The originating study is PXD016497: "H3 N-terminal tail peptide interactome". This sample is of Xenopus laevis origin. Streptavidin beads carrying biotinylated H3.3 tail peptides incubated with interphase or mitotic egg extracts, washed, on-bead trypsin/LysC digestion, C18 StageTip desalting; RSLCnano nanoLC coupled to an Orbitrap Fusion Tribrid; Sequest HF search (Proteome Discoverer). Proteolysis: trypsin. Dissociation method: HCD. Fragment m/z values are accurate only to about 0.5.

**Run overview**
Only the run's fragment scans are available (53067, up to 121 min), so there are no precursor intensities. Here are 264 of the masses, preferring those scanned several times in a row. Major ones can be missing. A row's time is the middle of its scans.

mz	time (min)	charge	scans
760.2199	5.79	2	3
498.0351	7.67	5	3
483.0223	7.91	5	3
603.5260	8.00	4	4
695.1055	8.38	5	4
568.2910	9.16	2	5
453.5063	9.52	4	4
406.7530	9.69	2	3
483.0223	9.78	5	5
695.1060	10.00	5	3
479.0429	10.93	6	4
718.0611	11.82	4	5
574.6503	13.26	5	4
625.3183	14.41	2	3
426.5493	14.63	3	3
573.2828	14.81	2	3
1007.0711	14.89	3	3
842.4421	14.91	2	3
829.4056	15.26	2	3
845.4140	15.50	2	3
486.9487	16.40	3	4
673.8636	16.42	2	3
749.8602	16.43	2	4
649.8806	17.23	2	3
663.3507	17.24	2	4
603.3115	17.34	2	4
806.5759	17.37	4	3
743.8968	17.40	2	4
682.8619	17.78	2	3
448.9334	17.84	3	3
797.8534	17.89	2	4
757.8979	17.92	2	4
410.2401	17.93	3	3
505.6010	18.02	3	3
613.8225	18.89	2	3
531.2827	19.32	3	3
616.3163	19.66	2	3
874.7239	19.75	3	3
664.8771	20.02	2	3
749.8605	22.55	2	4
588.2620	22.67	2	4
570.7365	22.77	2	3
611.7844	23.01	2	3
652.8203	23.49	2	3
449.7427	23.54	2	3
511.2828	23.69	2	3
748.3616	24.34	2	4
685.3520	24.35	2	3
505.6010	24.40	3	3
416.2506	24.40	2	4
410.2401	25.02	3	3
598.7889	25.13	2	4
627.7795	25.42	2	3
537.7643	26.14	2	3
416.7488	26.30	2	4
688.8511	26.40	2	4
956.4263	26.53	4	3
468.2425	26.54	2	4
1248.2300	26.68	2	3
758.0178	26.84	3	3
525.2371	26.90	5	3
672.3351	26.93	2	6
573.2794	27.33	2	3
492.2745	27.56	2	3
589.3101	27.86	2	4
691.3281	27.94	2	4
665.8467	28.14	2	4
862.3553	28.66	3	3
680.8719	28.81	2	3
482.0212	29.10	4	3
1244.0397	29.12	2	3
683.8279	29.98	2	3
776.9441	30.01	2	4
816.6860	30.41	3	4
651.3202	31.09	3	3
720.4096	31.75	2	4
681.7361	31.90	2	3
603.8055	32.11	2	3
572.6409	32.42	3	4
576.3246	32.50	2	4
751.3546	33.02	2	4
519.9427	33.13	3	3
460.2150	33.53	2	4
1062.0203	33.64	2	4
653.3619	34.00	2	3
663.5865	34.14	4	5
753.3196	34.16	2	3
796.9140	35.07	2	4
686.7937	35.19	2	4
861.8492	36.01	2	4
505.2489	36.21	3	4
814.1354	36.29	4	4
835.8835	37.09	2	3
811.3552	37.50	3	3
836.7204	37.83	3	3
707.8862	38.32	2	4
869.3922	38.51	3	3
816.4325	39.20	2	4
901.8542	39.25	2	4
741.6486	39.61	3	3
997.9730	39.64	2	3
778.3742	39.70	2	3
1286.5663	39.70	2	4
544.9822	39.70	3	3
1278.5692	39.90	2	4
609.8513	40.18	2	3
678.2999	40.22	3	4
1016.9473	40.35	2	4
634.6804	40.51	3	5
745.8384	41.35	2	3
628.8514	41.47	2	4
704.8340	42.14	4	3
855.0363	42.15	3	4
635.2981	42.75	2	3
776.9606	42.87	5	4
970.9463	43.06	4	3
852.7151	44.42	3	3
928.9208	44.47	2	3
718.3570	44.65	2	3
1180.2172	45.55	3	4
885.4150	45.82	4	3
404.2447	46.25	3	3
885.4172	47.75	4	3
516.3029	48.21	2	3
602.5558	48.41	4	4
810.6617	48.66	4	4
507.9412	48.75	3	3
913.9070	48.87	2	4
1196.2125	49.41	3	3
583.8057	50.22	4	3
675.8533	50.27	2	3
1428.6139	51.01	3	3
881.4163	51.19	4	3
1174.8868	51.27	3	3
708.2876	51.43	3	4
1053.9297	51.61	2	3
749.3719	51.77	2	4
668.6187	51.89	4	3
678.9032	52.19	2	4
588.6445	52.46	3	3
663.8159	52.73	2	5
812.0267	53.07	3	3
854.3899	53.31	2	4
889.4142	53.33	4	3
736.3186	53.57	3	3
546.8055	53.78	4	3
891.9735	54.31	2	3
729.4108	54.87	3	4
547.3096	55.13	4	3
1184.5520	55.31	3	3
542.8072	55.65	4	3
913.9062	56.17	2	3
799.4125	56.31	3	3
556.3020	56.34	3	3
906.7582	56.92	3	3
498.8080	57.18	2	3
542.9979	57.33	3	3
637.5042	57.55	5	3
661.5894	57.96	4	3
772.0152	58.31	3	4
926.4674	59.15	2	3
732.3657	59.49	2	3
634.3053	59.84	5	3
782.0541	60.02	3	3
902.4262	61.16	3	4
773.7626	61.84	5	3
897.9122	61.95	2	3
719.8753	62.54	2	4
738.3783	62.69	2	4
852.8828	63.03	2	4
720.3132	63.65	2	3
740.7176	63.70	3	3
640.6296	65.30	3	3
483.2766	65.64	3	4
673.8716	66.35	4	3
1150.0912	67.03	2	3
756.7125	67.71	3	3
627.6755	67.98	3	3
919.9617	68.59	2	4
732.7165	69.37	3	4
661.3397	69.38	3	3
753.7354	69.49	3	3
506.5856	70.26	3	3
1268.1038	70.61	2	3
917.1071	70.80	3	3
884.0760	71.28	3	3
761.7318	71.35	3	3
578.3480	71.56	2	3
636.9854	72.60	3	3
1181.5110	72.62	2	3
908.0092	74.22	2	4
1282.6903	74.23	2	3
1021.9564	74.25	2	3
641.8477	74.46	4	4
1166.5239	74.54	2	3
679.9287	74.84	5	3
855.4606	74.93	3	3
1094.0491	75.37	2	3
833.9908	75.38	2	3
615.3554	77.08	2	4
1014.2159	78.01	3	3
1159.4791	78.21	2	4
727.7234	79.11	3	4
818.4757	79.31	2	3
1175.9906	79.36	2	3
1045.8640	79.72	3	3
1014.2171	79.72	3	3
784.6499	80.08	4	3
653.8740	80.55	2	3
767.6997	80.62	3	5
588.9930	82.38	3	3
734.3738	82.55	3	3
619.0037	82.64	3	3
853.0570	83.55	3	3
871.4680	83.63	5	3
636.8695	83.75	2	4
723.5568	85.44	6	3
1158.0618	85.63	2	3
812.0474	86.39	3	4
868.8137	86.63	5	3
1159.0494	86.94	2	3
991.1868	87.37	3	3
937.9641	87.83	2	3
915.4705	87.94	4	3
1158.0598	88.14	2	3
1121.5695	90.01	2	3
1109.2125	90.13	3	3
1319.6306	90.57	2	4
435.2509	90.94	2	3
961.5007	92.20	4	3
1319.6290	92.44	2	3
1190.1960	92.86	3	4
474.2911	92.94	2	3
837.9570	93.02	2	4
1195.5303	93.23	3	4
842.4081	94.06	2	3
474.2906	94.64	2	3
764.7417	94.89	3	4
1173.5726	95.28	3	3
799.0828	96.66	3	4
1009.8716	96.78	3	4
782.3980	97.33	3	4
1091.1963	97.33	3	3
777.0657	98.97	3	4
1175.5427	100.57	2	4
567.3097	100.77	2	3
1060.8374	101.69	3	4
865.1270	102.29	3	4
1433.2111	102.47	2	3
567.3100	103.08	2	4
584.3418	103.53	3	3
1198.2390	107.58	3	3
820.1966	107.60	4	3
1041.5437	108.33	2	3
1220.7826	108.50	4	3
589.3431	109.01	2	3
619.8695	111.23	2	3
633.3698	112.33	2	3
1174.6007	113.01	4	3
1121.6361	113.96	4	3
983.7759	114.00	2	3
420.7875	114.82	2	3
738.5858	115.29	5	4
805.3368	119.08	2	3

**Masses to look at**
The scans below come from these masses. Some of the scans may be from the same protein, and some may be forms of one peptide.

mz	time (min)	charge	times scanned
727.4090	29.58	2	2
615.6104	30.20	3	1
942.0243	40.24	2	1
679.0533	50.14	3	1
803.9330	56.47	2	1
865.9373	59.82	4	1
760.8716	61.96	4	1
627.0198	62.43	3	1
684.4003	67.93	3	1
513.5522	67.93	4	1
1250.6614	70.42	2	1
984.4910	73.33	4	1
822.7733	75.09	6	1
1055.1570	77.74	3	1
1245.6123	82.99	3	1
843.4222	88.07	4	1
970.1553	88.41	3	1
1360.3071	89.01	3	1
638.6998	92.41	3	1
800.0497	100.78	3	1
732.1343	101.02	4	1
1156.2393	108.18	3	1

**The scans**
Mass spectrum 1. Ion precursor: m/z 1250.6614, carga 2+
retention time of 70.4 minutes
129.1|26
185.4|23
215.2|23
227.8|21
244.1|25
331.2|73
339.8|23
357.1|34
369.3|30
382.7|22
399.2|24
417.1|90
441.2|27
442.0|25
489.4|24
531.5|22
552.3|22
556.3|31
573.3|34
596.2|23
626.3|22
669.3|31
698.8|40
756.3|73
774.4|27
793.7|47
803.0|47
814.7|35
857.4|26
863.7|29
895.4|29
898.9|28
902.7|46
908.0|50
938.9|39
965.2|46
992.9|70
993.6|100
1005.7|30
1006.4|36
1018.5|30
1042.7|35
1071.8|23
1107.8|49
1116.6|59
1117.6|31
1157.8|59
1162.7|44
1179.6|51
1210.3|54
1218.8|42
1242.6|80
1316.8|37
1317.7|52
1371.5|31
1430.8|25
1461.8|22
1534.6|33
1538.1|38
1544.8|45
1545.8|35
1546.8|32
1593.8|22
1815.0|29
Likeliest peptide: VSTEVGIGNVDLSIVDKDQSISPK
Est. probability: 99%
Lower-ranked matches: nothing close
Source protein: Dolichyl-diphosphooligosaccharide--protein glycosyltransferase subunit 2 (rpn2.S, A0A8J0TXB6)
Fragment annotation:
mz,ion
244.1,y2
331.2,y3
531.5,y5
774.4,y7
902.7,y8
1116.6,y10
1316.8,y12
1544.8,y14
1815.0,y17
908.0,y17++
992.9,y19++
1042.7,y20++
1157.8,y22++
417.1,b4
573.3,b6
857.4,b9
1071.8,b11
129.1,y1-H2O
898.9,y17-H2O++
399.2,b4-H2O
1117.6,y10 M+1
1545.8,y14 M+1

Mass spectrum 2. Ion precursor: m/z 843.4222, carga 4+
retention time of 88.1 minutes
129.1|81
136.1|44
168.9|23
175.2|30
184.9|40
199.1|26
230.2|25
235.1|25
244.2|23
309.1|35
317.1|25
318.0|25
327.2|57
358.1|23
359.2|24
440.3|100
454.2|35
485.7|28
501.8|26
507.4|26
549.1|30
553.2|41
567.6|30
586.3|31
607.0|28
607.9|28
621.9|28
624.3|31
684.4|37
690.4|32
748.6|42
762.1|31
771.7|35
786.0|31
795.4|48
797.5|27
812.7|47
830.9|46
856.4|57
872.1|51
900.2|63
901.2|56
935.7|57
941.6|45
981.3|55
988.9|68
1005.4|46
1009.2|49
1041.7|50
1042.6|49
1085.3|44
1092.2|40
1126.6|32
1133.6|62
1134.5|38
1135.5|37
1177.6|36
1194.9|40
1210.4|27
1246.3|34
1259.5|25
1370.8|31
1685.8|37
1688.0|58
Likeliest peptide: GQPHEPENLMPTQIIPGTALYNIGDMVHAAR
Est. probability: 99%
Lower-ranked matches: nothing close
Source protein: Lysine-specific demethylase (kdm3b.S, A0A1L8GUW7)
Fragment annotation:
mz,ion
175.2,y1
317.1,y3
454.2,y4
553.2,y5
684.4,y6
856.4,y8
485.7,y9++
795.4,y15++
900.2,y17++
941.6,y26+++
549.1,b5
501.8,b9++
1133.6,b10
168.9,b2-NH3
607.0,b11-H2O++
1685.8,y16 or b15
136.1,Imm-Y
1134.5,b10 M+1

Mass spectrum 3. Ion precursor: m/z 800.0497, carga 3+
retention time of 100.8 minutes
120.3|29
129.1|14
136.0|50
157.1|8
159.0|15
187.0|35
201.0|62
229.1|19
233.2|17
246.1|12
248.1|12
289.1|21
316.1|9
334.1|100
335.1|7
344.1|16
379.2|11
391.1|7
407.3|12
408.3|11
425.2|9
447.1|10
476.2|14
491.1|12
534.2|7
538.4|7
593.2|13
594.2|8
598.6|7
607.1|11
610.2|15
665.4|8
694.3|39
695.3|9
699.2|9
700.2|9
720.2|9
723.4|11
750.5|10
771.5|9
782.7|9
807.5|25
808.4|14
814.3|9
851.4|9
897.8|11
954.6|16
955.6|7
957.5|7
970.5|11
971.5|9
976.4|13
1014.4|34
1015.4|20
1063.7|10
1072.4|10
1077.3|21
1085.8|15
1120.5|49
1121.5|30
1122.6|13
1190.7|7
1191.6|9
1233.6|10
Likeliest peptide: DIDFLTEKDYSTYLSEVMTK
Est. probability: 99%
Lower-ranked matches: nothing close
Source protein: Inosine-5'-monophosphate dehydrogenase (impdh1.L, A0A8J1MIL3)
Fragment annotation:
mz,ion
248.1,y2
379.2,y3
607.1,y5
694.3,y6
807.5,y7
970.5,y8
782.7,y13++
897.8,y15++
954.6,y16++
1085.8,y18++
229.1,b2
344.1,b3
491.1,b4
129.1,y1-H2O
201.0,a2
316.1,a3
136.0,Imm-Y
695.3,y6 M+1
808.4,y7 M+1

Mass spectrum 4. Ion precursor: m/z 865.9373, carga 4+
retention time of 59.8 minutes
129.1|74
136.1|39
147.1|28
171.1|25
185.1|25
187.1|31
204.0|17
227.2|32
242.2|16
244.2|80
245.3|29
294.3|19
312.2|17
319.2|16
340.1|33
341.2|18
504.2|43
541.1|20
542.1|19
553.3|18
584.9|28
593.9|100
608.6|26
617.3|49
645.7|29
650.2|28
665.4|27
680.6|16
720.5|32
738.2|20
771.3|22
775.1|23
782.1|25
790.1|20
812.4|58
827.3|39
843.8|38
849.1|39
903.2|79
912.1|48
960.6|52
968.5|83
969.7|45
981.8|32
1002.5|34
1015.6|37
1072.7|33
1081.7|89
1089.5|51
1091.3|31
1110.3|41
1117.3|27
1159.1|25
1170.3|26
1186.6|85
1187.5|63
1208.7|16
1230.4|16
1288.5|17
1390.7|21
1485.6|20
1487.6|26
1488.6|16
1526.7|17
Likeliest peptide: AVLGNKEHQSEN[Deamidated]GQEISLPELPSGQTVIGQDGK
Est. probability: 70%
Lower-ranked matches: AVLGNKEHQ[Deamidated]SENGQEISLPELPSGQTVIGQDGK, probability 10%; AVLGNKEHQSENGQ[Deamidated]EISLPELPSGQTVIGQDGK, probability 10%; AVLGN[Deamidated]KEHQSENGQEISLPELPSGQTVIGQDGK, probability 10%
Source protein: Uncharacterized protein LOC100049128 isoform X1 (siva1.S, A0A8J1LMK9)
Fragment annotation, assuming the first:
mz,ion
147.1,y1
204.0,y2
319.2,y3
504.2,y5
617.3,y6
1002.5,y10
1089.5,y11
1186.6,y12
593.9,y12++
171.1,b2
912.1,b17++
608.6,b17+++
968.5,b18++
1081.7,b20++
1230.4,b23++
129.1,y1-H2O
187.1,y2-NH3
1072.7,b20-H2O++
1187.5,y12 M+1

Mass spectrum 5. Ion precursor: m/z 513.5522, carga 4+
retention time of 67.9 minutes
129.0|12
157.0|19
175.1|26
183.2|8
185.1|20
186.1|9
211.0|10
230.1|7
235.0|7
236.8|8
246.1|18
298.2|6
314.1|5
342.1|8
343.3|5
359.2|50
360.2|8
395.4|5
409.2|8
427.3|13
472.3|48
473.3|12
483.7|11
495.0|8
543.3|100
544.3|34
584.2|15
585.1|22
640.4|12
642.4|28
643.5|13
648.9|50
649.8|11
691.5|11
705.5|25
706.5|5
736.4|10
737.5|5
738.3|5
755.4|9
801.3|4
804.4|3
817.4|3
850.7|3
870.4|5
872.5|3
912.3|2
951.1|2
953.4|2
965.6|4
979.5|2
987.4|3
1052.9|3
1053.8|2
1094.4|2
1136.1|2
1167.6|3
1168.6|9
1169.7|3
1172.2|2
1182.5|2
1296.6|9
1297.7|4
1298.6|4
Likeliest peptide: KGKLPIVNDSDELVAIIAR
Est. probability: 99%
Lower-ranked matches: nothing close
Source protein: Inosine-5'-monophosphate dehydrogenase (impdh1.L, A0A8J1MIL3)
Fragment annotation:
mz,ion
175.1,y1
246.1,y2
359.2,y3
472.3,y4
236.8,y4++
543.3,y5
642.4,y6
314.1,b3
427.3,b4
736.4,b7
965.6,b9
483.7,b9++
1167.6,b11
584.2,b11++
1296.6,b12
648.9,b12++
705.5,b13++
157.0,y1-H2O
409.2,b4-H2O
360.2,y3 M+1
473.3,y4 M+1
544.3,y5 M+1
643.5,y6 M+1
1297.7,b12 M+1

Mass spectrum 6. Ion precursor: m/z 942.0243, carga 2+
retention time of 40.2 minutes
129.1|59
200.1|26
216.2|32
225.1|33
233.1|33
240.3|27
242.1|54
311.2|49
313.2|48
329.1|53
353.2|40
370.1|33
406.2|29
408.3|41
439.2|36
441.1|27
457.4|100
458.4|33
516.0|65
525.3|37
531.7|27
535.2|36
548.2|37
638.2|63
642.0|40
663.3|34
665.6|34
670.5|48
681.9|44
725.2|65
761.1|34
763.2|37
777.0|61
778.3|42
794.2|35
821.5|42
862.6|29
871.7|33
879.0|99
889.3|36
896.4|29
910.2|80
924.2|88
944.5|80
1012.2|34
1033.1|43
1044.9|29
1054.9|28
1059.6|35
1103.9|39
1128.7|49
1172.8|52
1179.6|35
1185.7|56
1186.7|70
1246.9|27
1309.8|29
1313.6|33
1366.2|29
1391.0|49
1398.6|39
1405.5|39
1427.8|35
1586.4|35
Likeliest peptide: LQSQLQGAIVMEKPNVK
Est. probability: 90%
Lower-ranked matches: nothing close
Source protein: vesicle-fusing ATPase (vps4b.L, Q6DJK7)
Fragment annotation:
mz,ion
944.5,y8
1128.7,y10
1185.7,y11
1313.6,y12
778.3,y14++
821.5,y15++
242.1,b2
329.1,b3
129.1,y1-H2O
225.1,b2-NH3
311.2,b3-H2O
439.2,b4-H2O or y4-H2O
457.4,y4 or b4

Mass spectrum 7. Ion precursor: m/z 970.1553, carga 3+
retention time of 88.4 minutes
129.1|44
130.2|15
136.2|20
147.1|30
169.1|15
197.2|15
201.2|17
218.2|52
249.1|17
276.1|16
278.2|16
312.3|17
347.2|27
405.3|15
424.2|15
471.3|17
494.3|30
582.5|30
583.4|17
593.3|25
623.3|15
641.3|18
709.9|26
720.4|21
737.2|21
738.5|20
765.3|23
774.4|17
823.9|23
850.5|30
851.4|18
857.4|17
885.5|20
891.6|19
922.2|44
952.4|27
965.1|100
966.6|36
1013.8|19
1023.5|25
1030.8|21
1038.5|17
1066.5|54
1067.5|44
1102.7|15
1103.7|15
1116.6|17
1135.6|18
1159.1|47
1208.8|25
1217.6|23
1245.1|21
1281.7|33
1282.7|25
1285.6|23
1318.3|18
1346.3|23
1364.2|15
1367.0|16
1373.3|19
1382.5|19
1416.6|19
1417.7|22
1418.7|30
Likeliest peptide: KFEQGFITDPVVMSLNHTVGDVFEAK
Est. probability: 99%
Lower-ranked matches: nothing close
Source protein: Inosine-5'-monophosphate dehydrogenase (impdh1.L, A0A8J1MIL3)
Fragment annotation:
mz,ion
147.1,y1
218.2,y2
347.2,y3
494.3,y4
593.3,y5
1102.7,y10
1416.6,y13
774.4,y14++
823.9,y15++
922.2,y17++
276.1,b2
405.3,b3
850.5,b7
1066.5,b9
582.5,b10++
1023.5,b18++
1281.7,b23++
1346.3,b24++
129.1,y1-H2O
720.4,b6-NH3
1135.6,a10
851.4,b7 M+1
1067.5,b9 M+1

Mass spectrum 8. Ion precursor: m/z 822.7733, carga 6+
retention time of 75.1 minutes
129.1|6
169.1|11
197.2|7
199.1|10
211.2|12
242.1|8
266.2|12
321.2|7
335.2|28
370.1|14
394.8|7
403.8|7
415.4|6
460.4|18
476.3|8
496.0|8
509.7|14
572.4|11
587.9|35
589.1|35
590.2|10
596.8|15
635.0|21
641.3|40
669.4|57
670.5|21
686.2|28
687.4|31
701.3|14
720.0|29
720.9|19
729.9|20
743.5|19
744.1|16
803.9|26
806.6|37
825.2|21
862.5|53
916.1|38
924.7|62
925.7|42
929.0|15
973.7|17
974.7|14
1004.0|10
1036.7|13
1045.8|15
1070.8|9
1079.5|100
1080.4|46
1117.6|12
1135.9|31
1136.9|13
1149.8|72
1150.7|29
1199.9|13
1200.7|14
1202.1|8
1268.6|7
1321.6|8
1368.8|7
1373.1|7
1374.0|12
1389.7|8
Likeliest peptide: no confident match

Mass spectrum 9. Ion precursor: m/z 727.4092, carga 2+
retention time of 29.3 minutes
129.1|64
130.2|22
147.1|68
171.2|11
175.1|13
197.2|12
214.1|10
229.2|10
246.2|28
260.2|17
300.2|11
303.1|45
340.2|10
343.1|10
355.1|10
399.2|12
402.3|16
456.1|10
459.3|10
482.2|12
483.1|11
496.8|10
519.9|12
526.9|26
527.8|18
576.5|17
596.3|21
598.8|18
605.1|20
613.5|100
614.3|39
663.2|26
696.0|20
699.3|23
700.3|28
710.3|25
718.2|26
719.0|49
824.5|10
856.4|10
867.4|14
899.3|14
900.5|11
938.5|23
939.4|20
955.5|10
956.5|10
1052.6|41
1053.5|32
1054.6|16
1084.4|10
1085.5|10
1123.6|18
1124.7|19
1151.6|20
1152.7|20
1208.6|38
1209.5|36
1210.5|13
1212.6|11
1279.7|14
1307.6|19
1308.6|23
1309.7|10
Likeliest peptide: SGTGKPSKIPTPQR
Est. probability: 45%
Lower-ranked matches: another sequence or form, probability 55%
Source protein: Dystonin (dst.L, A0A8J0VBV4), if the peptide is right
Fragment annotation:
mz,ion
175.1,y1
1208.6,y11
605.1,y11++
246.2,b3
856.4,b9
1279.7,b13
303.1,y2 or b4
576.5,y10++ or b12++
1151.6,b12 or y10
1209.5,y11 M+1

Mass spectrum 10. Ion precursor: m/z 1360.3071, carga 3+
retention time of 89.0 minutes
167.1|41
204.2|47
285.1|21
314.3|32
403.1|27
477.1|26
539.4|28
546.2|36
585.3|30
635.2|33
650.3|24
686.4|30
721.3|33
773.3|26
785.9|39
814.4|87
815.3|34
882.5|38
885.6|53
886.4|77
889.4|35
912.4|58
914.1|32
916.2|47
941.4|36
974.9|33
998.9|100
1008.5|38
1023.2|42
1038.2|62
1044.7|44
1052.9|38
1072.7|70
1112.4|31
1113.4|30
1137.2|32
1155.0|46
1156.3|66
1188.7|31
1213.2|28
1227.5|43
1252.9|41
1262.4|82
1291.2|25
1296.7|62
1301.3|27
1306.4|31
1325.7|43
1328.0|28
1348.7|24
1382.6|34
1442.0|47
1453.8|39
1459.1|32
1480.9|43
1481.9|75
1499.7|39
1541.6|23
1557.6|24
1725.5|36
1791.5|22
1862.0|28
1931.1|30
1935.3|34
Likeliest peptide: not identified

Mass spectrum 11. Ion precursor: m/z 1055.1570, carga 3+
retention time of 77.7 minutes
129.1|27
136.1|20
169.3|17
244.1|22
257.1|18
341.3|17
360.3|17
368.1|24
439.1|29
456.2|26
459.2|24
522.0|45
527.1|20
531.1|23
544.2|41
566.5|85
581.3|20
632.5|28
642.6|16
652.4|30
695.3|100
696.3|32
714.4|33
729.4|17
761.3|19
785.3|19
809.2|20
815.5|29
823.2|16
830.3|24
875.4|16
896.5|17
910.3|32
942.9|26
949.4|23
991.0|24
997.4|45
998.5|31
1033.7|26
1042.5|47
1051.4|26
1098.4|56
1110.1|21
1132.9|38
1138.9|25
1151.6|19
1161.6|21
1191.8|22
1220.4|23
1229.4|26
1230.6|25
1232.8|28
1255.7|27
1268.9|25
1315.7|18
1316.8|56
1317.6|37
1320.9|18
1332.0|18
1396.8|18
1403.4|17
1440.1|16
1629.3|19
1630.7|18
Likeliest peptide: QQQAAAYDTTALASLGQQSMTSTNPMYER as its M+1 isotope
Est. probability: 90%
Lower-ranked matches: nothing close
Source protein: RNA-binding protein 14 (rbm14.L, Q32N78)
Fragment annotation:
mz,ion
695.3,y5
809.2,y6
910.3,y7
997.4,y8
1098.4,y9
1229.4,y10
1316.8,y11
815.5,y14++
257.1,b2
456.2,b4
527.1,b5
761.3,b7
368.1,b3-NH3
439.1,b4-NH3
1315.7,b13-H2O
949.4,a9
581.3,b6-NH3 or y4-NH3
136.1,Imm-Y
696.3,y5 M+1
998.5,y8 M+1
1230.6,y10 M+1

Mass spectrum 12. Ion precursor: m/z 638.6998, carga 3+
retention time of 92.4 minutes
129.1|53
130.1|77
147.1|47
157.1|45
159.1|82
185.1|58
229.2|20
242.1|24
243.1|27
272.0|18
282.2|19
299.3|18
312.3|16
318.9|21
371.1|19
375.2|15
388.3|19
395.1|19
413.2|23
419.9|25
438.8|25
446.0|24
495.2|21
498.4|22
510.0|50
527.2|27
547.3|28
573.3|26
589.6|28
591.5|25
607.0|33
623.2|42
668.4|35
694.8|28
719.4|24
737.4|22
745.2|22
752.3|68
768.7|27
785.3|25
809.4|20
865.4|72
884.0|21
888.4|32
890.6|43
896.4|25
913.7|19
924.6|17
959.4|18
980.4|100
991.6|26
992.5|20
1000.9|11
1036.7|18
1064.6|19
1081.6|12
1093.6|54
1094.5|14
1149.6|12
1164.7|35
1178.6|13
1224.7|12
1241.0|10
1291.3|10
Likeliest peptide: SPLQTPLWTGFLNALKK
Est. probability: 99%
Lower-ranked matches: nothing close
Source protein: ecdysoneless Cell cycle regulator S homeolog isoform X1 (ecd.S, A0A1L8FF12)
Fragment annotation:
mz,ion
147.1,y1
388.3,y3
573.3,y5
890.6,y8
446.0,y8++
991.6,y9
589.6,y10++
694.8,y12++
745.2,y13++
809.4,y14++
865.4,y15++
185.1,b2
527.2,b5
737.4,b7
1081.6,b10
129.1,y1-H2O
130.1,y1-NH3
668.4,y6-H2O
157.1,a2
719.4,b7-H2O or b13-H2O++
159.1,Imm-W
992.5,y9 M+1

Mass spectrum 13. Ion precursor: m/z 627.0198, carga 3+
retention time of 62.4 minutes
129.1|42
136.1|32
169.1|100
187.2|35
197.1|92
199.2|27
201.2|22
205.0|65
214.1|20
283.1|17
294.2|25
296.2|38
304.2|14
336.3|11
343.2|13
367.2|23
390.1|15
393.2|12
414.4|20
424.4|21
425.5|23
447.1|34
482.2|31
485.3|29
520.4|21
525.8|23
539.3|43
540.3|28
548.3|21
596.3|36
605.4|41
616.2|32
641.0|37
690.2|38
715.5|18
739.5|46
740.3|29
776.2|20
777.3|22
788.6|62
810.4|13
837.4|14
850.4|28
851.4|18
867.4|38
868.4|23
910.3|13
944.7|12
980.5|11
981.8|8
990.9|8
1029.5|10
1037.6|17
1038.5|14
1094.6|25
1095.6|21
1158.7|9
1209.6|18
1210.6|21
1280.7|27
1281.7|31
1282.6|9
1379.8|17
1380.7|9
Likeliest peptide: FGVPVVADGGIQTVGHVVK
Est. probability: 99%
Lower-ranked matches: nothing close
Source protein: Inosine-5'-monophosphate dehydrogenase (impdh1.L, A0A8J1MIL3)
Fragment annotation:
mz,ion
482.2,y4
539.3,y5
739.5,y7
867.4,y8
980.5,y9
1037.6,y10
1094.6,y11
548.3,y11++
1209.6,y12
605.4,y12++
1280.7,y13
641.0,y13++
690.2,y14++
788.6,y16++
205.0,b2
304.2,b3
201.2,b4++
393.2,b8++
129.1,y1-H2O
850.4,y8-NH3
851.4,y8-NH3 M+1
868.4,y8 M+1
1038.5,y10 M+1
1095.6,y11 M+1

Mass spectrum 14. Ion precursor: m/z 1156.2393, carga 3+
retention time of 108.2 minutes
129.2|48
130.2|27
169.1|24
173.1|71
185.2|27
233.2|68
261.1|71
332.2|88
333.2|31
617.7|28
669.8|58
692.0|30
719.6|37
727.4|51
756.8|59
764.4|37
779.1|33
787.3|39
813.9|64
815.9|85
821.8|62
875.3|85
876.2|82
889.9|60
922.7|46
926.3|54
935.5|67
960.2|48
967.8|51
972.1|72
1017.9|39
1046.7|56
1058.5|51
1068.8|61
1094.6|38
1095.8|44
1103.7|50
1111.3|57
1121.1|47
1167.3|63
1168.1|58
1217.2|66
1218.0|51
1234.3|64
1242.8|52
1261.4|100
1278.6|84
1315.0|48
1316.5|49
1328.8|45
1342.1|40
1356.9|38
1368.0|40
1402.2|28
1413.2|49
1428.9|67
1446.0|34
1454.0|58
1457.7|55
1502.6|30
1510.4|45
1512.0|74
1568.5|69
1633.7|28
Likeliest peptide: FLALDEEQSVELLQTYLQYDYRGTQESVK as its M+1 isotope
Est. probability: 50%
Lower-ranked matches: FLALDEEQSVELLQTYLQYDYRGTQ[Deamidated]ESVK, probability 25%; FLALDEEQSVELLQTYLQ[Deamidated]YDYRGTQESVK, probability 5%; another sequence or form, probability 20%
Source protein: Nucleoporin NUP188 (nup188.S, A0A1L8F1N1), if the peptide is right
Fragment annotation, assuming the first:
mz,ion
875.3,y14++
926.3,y15++
617.7,y15+++
1046.7,y17++
779.1,y19+++
1217.2,y20++
1454.0,y24++
261.1,b2
332.2,b3
1261.4,b11
1502.6,b25++
233.2,a2

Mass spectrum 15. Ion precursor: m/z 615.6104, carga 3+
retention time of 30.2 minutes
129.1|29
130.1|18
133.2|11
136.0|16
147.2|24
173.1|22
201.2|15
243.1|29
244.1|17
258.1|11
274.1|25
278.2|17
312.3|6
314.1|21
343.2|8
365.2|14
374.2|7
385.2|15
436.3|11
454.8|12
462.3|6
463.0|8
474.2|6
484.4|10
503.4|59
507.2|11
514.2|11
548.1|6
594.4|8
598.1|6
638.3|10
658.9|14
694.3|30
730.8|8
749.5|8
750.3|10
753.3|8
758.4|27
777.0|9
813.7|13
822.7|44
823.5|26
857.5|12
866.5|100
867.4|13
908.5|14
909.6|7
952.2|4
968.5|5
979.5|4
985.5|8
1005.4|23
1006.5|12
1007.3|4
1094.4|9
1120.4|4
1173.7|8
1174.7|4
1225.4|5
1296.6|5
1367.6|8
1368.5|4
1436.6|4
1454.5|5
Likeliest peptide: LSEQAERYDDMAASMK
Est. probability: 99%
Lower-ranked matches: nothing close
Source protein: 14-3-3 protein beta/alpha-A (ywhab-a, Q5XHK2) (or a close relative)
Fragment annotation:
mz,ion
147.2,y1
278.2,y2
365.2,y3
436.3,y4
507.2,y5
638.3,y6
753.3,y7
594.4,y10++
658.9,y11++
694.3,y12++
758.4,y13++
822.7,y14++
866.5,y15++
201.2,b2
129.1,y1-H2O
749.5,y13-H2O++
857.5,y15-H2O++
312.3,b3-H2O
173.1,a2
136.0,Imm-Y

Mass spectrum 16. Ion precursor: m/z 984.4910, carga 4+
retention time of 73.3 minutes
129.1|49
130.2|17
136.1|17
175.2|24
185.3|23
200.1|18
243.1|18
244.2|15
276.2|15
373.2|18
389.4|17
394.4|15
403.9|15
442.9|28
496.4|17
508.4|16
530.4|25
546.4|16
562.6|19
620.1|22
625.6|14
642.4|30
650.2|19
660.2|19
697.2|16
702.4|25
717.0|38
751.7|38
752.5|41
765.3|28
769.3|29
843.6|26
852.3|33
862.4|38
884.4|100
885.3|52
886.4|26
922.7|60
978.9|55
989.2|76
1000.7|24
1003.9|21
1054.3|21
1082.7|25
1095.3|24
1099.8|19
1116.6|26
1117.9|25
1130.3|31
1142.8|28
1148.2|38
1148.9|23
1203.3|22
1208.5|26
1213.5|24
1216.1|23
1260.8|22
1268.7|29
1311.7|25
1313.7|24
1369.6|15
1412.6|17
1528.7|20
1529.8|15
Likeliest peptide: AKGPFTTDSHQ[Deamidated]NFALSFQLTDVNTGASLTPHQTFVR
Est. probability: 40%
Lower-ranked matches: AKGPFTTDSHQN[Deamidated]FALSFQLTDVNTGASLTPHQTFVR, probability 35%; another sequence or form, probability 25%
Source protein: Dolichyl-diphosphooligosaccharide--protein glycosyltransferase subunit 2 (rpn2.S, A0A8J0TXB6), if the peptide is right
Fragment annotation, assuming the first:
mz,ion
175.2,y1
650.2,y5
394.4,y6++
884.4,y7
442.9,y7++
1313.7,y12
1528.7,y14
978.9,y18++
1116.6,y20++
200.1,b2
129.1,b3++
717.0,b13++
752.5,b14++
852.3,b16++
1311.7,b24++
885.3,y7 M+1
1529.8,y14 M+1

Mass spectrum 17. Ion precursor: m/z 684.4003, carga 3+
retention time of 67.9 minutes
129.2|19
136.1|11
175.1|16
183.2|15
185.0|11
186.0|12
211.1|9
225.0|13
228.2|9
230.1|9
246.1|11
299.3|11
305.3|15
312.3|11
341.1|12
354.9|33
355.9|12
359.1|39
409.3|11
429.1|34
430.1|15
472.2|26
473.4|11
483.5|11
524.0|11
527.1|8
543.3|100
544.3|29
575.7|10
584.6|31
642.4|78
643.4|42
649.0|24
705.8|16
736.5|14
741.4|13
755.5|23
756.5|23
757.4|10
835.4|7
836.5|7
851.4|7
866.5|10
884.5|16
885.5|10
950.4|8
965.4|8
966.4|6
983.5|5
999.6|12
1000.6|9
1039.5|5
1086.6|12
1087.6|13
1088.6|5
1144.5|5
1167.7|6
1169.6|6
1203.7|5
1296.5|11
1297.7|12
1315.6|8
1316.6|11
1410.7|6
The same neutral mass as scan 5, at another charge and at about the same time. The peaks in common include scan 5's b12++, b13++, y1, y2, y3, y4, y5 and y6.
Likeliest peptide: KGKLPIVNDSDELVAIIAR
Est. probability: 99%
Lower-ranked matches: nothing close
Source protein: Inosine-5'-monophosphate dehydrogenase (impdh1.L, A0A8J1MIL3)
Fragment annotation:
mz,ion
175.1,y1
246.1,y2
359.1,y3
472.2,y4
543.3,y5
642.4,y6
755.5,y7
884.5,y8
999.6,y9
1086.6,y10
1315.6,y12
186.0,b2
736.5,b7
965.4,b9
483.5,b9++
1167.7,b11
584.6,b11++
1296.5,b12
649.0,b12++
705.8,b13++
341.1,y3-H2O
866.5,y8-H2O
1297.7,y12-H2O
409.3,b4-H2O
473.4,y4 M+1
544.3,y5 M+1
643.4,y6 M+1
885.5,y8 M+1
966.4,b9 M+1
1000.6,y9 M+1

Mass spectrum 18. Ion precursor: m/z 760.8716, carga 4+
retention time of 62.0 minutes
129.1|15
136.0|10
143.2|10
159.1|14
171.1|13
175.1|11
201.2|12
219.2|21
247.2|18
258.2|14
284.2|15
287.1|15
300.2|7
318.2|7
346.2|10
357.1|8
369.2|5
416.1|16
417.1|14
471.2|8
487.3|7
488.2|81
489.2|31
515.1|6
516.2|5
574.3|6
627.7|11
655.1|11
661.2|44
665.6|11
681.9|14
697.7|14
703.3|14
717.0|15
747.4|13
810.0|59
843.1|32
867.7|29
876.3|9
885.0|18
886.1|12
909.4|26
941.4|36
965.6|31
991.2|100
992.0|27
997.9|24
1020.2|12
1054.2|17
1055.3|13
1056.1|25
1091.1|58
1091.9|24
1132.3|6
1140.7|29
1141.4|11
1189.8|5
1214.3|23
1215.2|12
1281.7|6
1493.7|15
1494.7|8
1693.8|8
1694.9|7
Likeliest peptide: TGQEVVFVAEPDNKNTYRFELDPSER
Est. probability: 99%
Lower-ranked matches: nothing close
Source protein: Dolichyl-diphosphooligosaccharide--protein glycosyltransferase subunit 2 (rpn2.S, A0A8J0TXB6)
Fragment annotation:
mz,ion
175.1,y1
488.2,y4
885.0,y14++
991.2,y16++
661.2,y16+++
1091.1,y18++
1140.7,y19++
1214.3,y20++
810.0,y20+++
843.1,y21+++
159.1,b2
287.1,b3
416.1,b4
515.1,b5
258.2,b5++
471.2,y4-NH3
487.3,a5
136.0,Imm-Y
489.2,y4 M+1

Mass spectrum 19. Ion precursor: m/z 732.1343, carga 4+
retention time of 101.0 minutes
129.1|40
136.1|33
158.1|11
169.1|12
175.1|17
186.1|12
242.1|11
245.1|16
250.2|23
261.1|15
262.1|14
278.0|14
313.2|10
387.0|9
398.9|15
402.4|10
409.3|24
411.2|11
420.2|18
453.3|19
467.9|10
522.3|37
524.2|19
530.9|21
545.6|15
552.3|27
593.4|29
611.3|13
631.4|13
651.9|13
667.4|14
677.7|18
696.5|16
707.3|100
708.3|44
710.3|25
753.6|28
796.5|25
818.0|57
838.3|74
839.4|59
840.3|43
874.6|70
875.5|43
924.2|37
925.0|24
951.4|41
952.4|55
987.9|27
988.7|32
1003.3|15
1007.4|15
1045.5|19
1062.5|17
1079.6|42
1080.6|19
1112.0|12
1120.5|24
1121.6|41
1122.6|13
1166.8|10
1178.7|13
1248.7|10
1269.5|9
Likeliest peptide: LSDHVGTEPALKEEQIVQLMNAIFSR
Est. probability: 99%
Lower-ranked matches: nothing close
Source protein: Dolichyl-diphosphooligosaccharide--protein glycosyltransferase subunit 2 (rpn2.S, A0A8J0TXB6)
Fragment annotation:
mz,ion
175.1,y1
409.3,y3
522.3,y4
593.4,y5
707.3,y6
838.3,y7
951.4,y8
1079.6,y9
1178.7,y10
696.5,y18+++
453.3,b4
552.3,b5
710.3,b7
1007.4,b10
1120.5,b11
1248.7,b12
818.0,b15++
874.6,b16++
924.2,b17++
987.9,b18++
158.1,y1-NH3
245.1,y2-NH3
1062.5,y9-NH3
524.2,a5
708.3,y6 M+1
1080.6,y9 M+1

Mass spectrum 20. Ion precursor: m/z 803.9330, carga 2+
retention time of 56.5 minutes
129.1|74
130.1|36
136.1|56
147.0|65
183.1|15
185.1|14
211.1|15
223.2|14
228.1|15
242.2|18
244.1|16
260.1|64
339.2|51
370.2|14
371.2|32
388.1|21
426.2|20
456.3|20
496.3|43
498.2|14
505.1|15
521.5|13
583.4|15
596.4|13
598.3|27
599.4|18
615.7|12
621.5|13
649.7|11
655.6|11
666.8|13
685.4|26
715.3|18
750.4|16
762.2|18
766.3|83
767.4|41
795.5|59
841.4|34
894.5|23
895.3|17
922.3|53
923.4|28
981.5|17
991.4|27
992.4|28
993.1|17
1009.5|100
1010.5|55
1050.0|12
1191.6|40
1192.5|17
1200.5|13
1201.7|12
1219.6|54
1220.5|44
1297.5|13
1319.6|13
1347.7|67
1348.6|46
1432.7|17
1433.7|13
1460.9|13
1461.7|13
Likeliest peptide: RSYPFDGVSPLQLK
Est. probability: 99%
Lower-ranked matches: nothing close
Source protein: Uncharacterized protein LOC100049128 isoform X1 (siva1.S, A0A8J1LMK9)
Fragment annotation:
mz,ion
147.0,y1
260.1,y2
388.1,y3
598.3,y5
685.4,y6
841.4,y8
1200.5,y11
244.1,b2
766.3,b6
922.3,b8
1009.5,b9
1219.6,b11
1347.7,b12
1460.9,b13
242.2,y2-H2O
370.2,y3-H2O
991.4,b9-H2O
992.4,b9-NH3
129.1,a1
981.5,a9
1319.6,a12
1432.7,y13-H2O or a13
136.1,Imm-Y
767.4,b6 M+1
923.4,b8 M+1
1010.5,b9 M+1
1201.7,y11 M+1
1220.5,b11 M+1
1348.6,b12 M+1
1461.7,b13 M+1

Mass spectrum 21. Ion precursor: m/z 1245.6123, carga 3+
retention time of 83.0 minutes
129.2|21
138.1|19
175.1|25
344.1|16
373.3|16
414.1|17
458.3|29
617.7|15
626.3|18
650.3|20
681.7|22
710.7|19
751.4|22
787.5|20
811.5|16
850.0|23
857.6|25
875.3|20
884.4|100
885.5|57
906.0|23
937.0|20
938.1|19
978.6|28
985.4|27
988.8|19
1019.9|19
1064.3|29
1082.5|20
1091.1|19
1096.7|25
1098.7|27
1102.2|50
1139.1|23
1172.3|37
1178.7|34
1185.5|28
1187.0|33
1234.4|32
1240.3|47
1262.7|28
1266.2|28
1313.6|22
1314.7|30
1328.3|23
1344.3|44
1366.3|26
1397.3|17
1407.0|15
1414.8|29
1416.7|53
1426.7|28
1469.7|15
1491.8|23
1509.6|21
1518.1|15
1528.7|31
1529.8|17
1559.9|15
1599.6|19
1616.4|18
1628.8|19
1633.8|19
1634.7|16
Likeliest peptide: GPFTTDSHQNFALSFQLTDVNTGASLTPHQTFVR
Est. probability: 90%
Lower-ranked matches: nothing close
Source protein: Dolichyl-diphosphooligosaccharide--protein glycosyltransferase subunit 2 (rpn2.S, A0A8J0TXB6)
Fragment annotation:
mz,ion
175.1,y1
650.3,y5
787.5,y6
884.4,y7
985.4,y8
1098.7,y9
1185.5,y10
1313.6,y12
1414.8,y13
1528.7,y14
811.5,y22+++
1616.4,y29++
1416.7,b13
1240.3,b23++
885.5,y7 M+1
1529.8,y14 M+1

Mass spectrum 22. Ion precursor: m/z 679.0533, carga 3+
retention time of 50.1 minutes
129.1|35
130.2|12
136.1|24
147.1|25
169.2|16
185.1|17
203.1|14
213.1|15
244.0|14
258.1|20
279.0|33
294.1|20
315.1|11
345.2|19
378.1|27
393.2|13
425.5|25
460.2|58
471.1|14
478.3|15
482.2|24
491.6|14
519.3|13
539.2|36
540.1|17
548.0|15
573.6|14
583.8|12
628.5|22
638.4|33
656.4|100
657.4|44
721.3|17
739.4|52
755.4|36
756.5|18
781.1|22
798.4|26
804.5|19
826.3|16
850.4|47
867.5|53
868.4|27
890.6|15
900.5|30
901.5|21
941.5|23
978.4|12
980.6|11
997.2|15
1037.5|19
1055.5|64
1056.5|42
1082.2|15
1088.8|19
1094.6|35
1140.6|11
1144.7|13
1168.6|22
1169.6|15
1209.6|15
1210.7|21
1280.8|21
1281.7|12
Relative to scan 13, the neutral mass is about 156.10 Da heavier. The peaks in common include that scan's y5, y7, y8, y9, y11, y11++, y12 and y13. Moved by the same mass, divided by the ion's charge: that scan's b3 to 460.2 (b4 here), b4++ to 279.0 (b5++ here).
Likeliest peptide: RFGVPVVADGGIQTVGHVVK
Est. probability: 99%
Lower-ranked matches: nothing close
Source protein: Inosine-5'-monophosphate dehydrogenase (impdh1.L, A0A8J1MIL3)
Fragment annotation:
mz,ion
147.1,y1
345.2,y3
482.2,y4
539.2,y5
638.4,y6
739.4,y7
867.5,y8
980.6,y9
1094.6,y11
548.0,y11++
1209.6,y12
1280.8,y13
460.2,b4
279.0,b5++
656.4,b6
755.4,b7
378.1,b7++
826.3,b8
941.5,b9
1055.5,b11
1168.6,b12
129.1,a1 or y1-H2O
519.3,y10++ or b11-H2O++
1037.5,y10 or b11-H2O
540.1,y5 M+1
657.4,b6 M+1
756.5,b7 M+1
868.4,y8 M+1
1056.5,b11 M+1
1169.6,b12 M+1
1281.7,y13 M+1

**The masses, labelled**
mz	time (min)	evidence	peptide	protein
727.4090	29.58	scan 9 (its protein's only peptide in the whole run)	SGTGKPSKIPTPQR (only a guess)	dst.L, if the peptide is right (rests on one peptide)
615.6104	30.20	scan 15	LSEQAERYDDMAASMK	ywhab-a (or a close relative)
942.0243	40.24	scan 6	LQSQLQGAIVMEKPNVK	vps4b.L
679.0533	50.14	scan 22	RFGVPVVADGGIQTVGHVVK	impdh1.L
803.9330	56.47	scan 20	RSYPFDGVSPLQLK	siva1.S
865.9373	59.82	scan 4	AVLGNKEHQSEN[Deamidated]GQEISLPELPSGQTVIGQDGK (site uncertain)	siva1.S
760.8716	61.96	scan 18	TGQEVVFVAEPDNKNTYRFELDPSER	rpn2.S
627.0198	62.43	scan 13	FGVPVVADGGIQTVGHVVK	impdh1.L
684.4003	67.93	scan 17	KGKLPIVNDSDELVAIIAR	impdh1.L
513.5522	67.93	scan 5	KGKLPIVNDSDELVAIIAR	impdh1.L
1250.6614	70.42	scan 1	VSTEVGIGNVDLSIVDKDQSISPK	rpn2.S
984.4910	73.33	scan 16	AKGPFTTDSHQ[Deamidated]NFALSFQLTDVNTGASLTPHQTFVR (only a guess)	rpn2.S, if the peptide is right
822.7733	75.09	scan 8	no label	-
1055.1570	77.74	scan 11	QQQAAAYDTTALASLGQQSMTSTNPMYER as its M+1 isotope	rbm14.L
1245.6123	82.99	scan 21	GPFTTDSHQNFALSFQLTDVNTGASLTPHQTFVR	rpn2.S
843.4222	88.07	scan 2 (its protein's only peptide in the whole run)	GQPHEPENLMPTQIIPGTALYNIGDMVHAAR	kdm3b.S (rests on one peptide)
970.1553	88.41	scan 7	KFEQGFITDPVVMSLNHTVGDVFEAK	impdh1.L
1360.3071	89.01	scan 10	no label	-
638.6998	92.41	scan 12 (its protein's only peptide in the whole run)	SPLQTPLWTGFLNALKK	ecd.S (rests on one peptide)
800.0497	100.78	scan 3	DIDFLTEKDYSTYLSEVMTK	impdh1.L
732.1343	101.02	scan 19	LSDHVGTEPALKEEQIVQLMNAIFSR	rpn2.S
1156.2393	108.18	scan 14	FLALDEEQSVELLQTYLQYDYRGTQESVK as its M+1 isotope (only a guess)	nup188.S, if the peptide is right

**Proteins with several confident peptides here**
- Scans 1, 18, 19 and 21: 4 peptides of Dolichyl-diphosphooligosaccharide--protein glycosyltransferase subunit 2 (rpn2.S, A0A8J0TXB6). These scans cover residues 224-249, 375-398, 410-443 and 449-474 of its 650 residues. Scan 16 may belong here too.
- Scans 3, 5, 7, 13, 17 and 22: 5 peptides of Inosine-5'-monophosphate dehydrogenase (impdh1.L, A0A8J1MIL3). These scans cover residues 205-230, 258-277, 302-320 and 452-471 of its 641 residues.
- Scans 4 and 20: 2 peptides of Uncharacterized protein LOC100049128 isoform X1 (siva1.S, A0A8J1LMK9). These scans cover residues 4-17 and 52-84 of its 196 residues.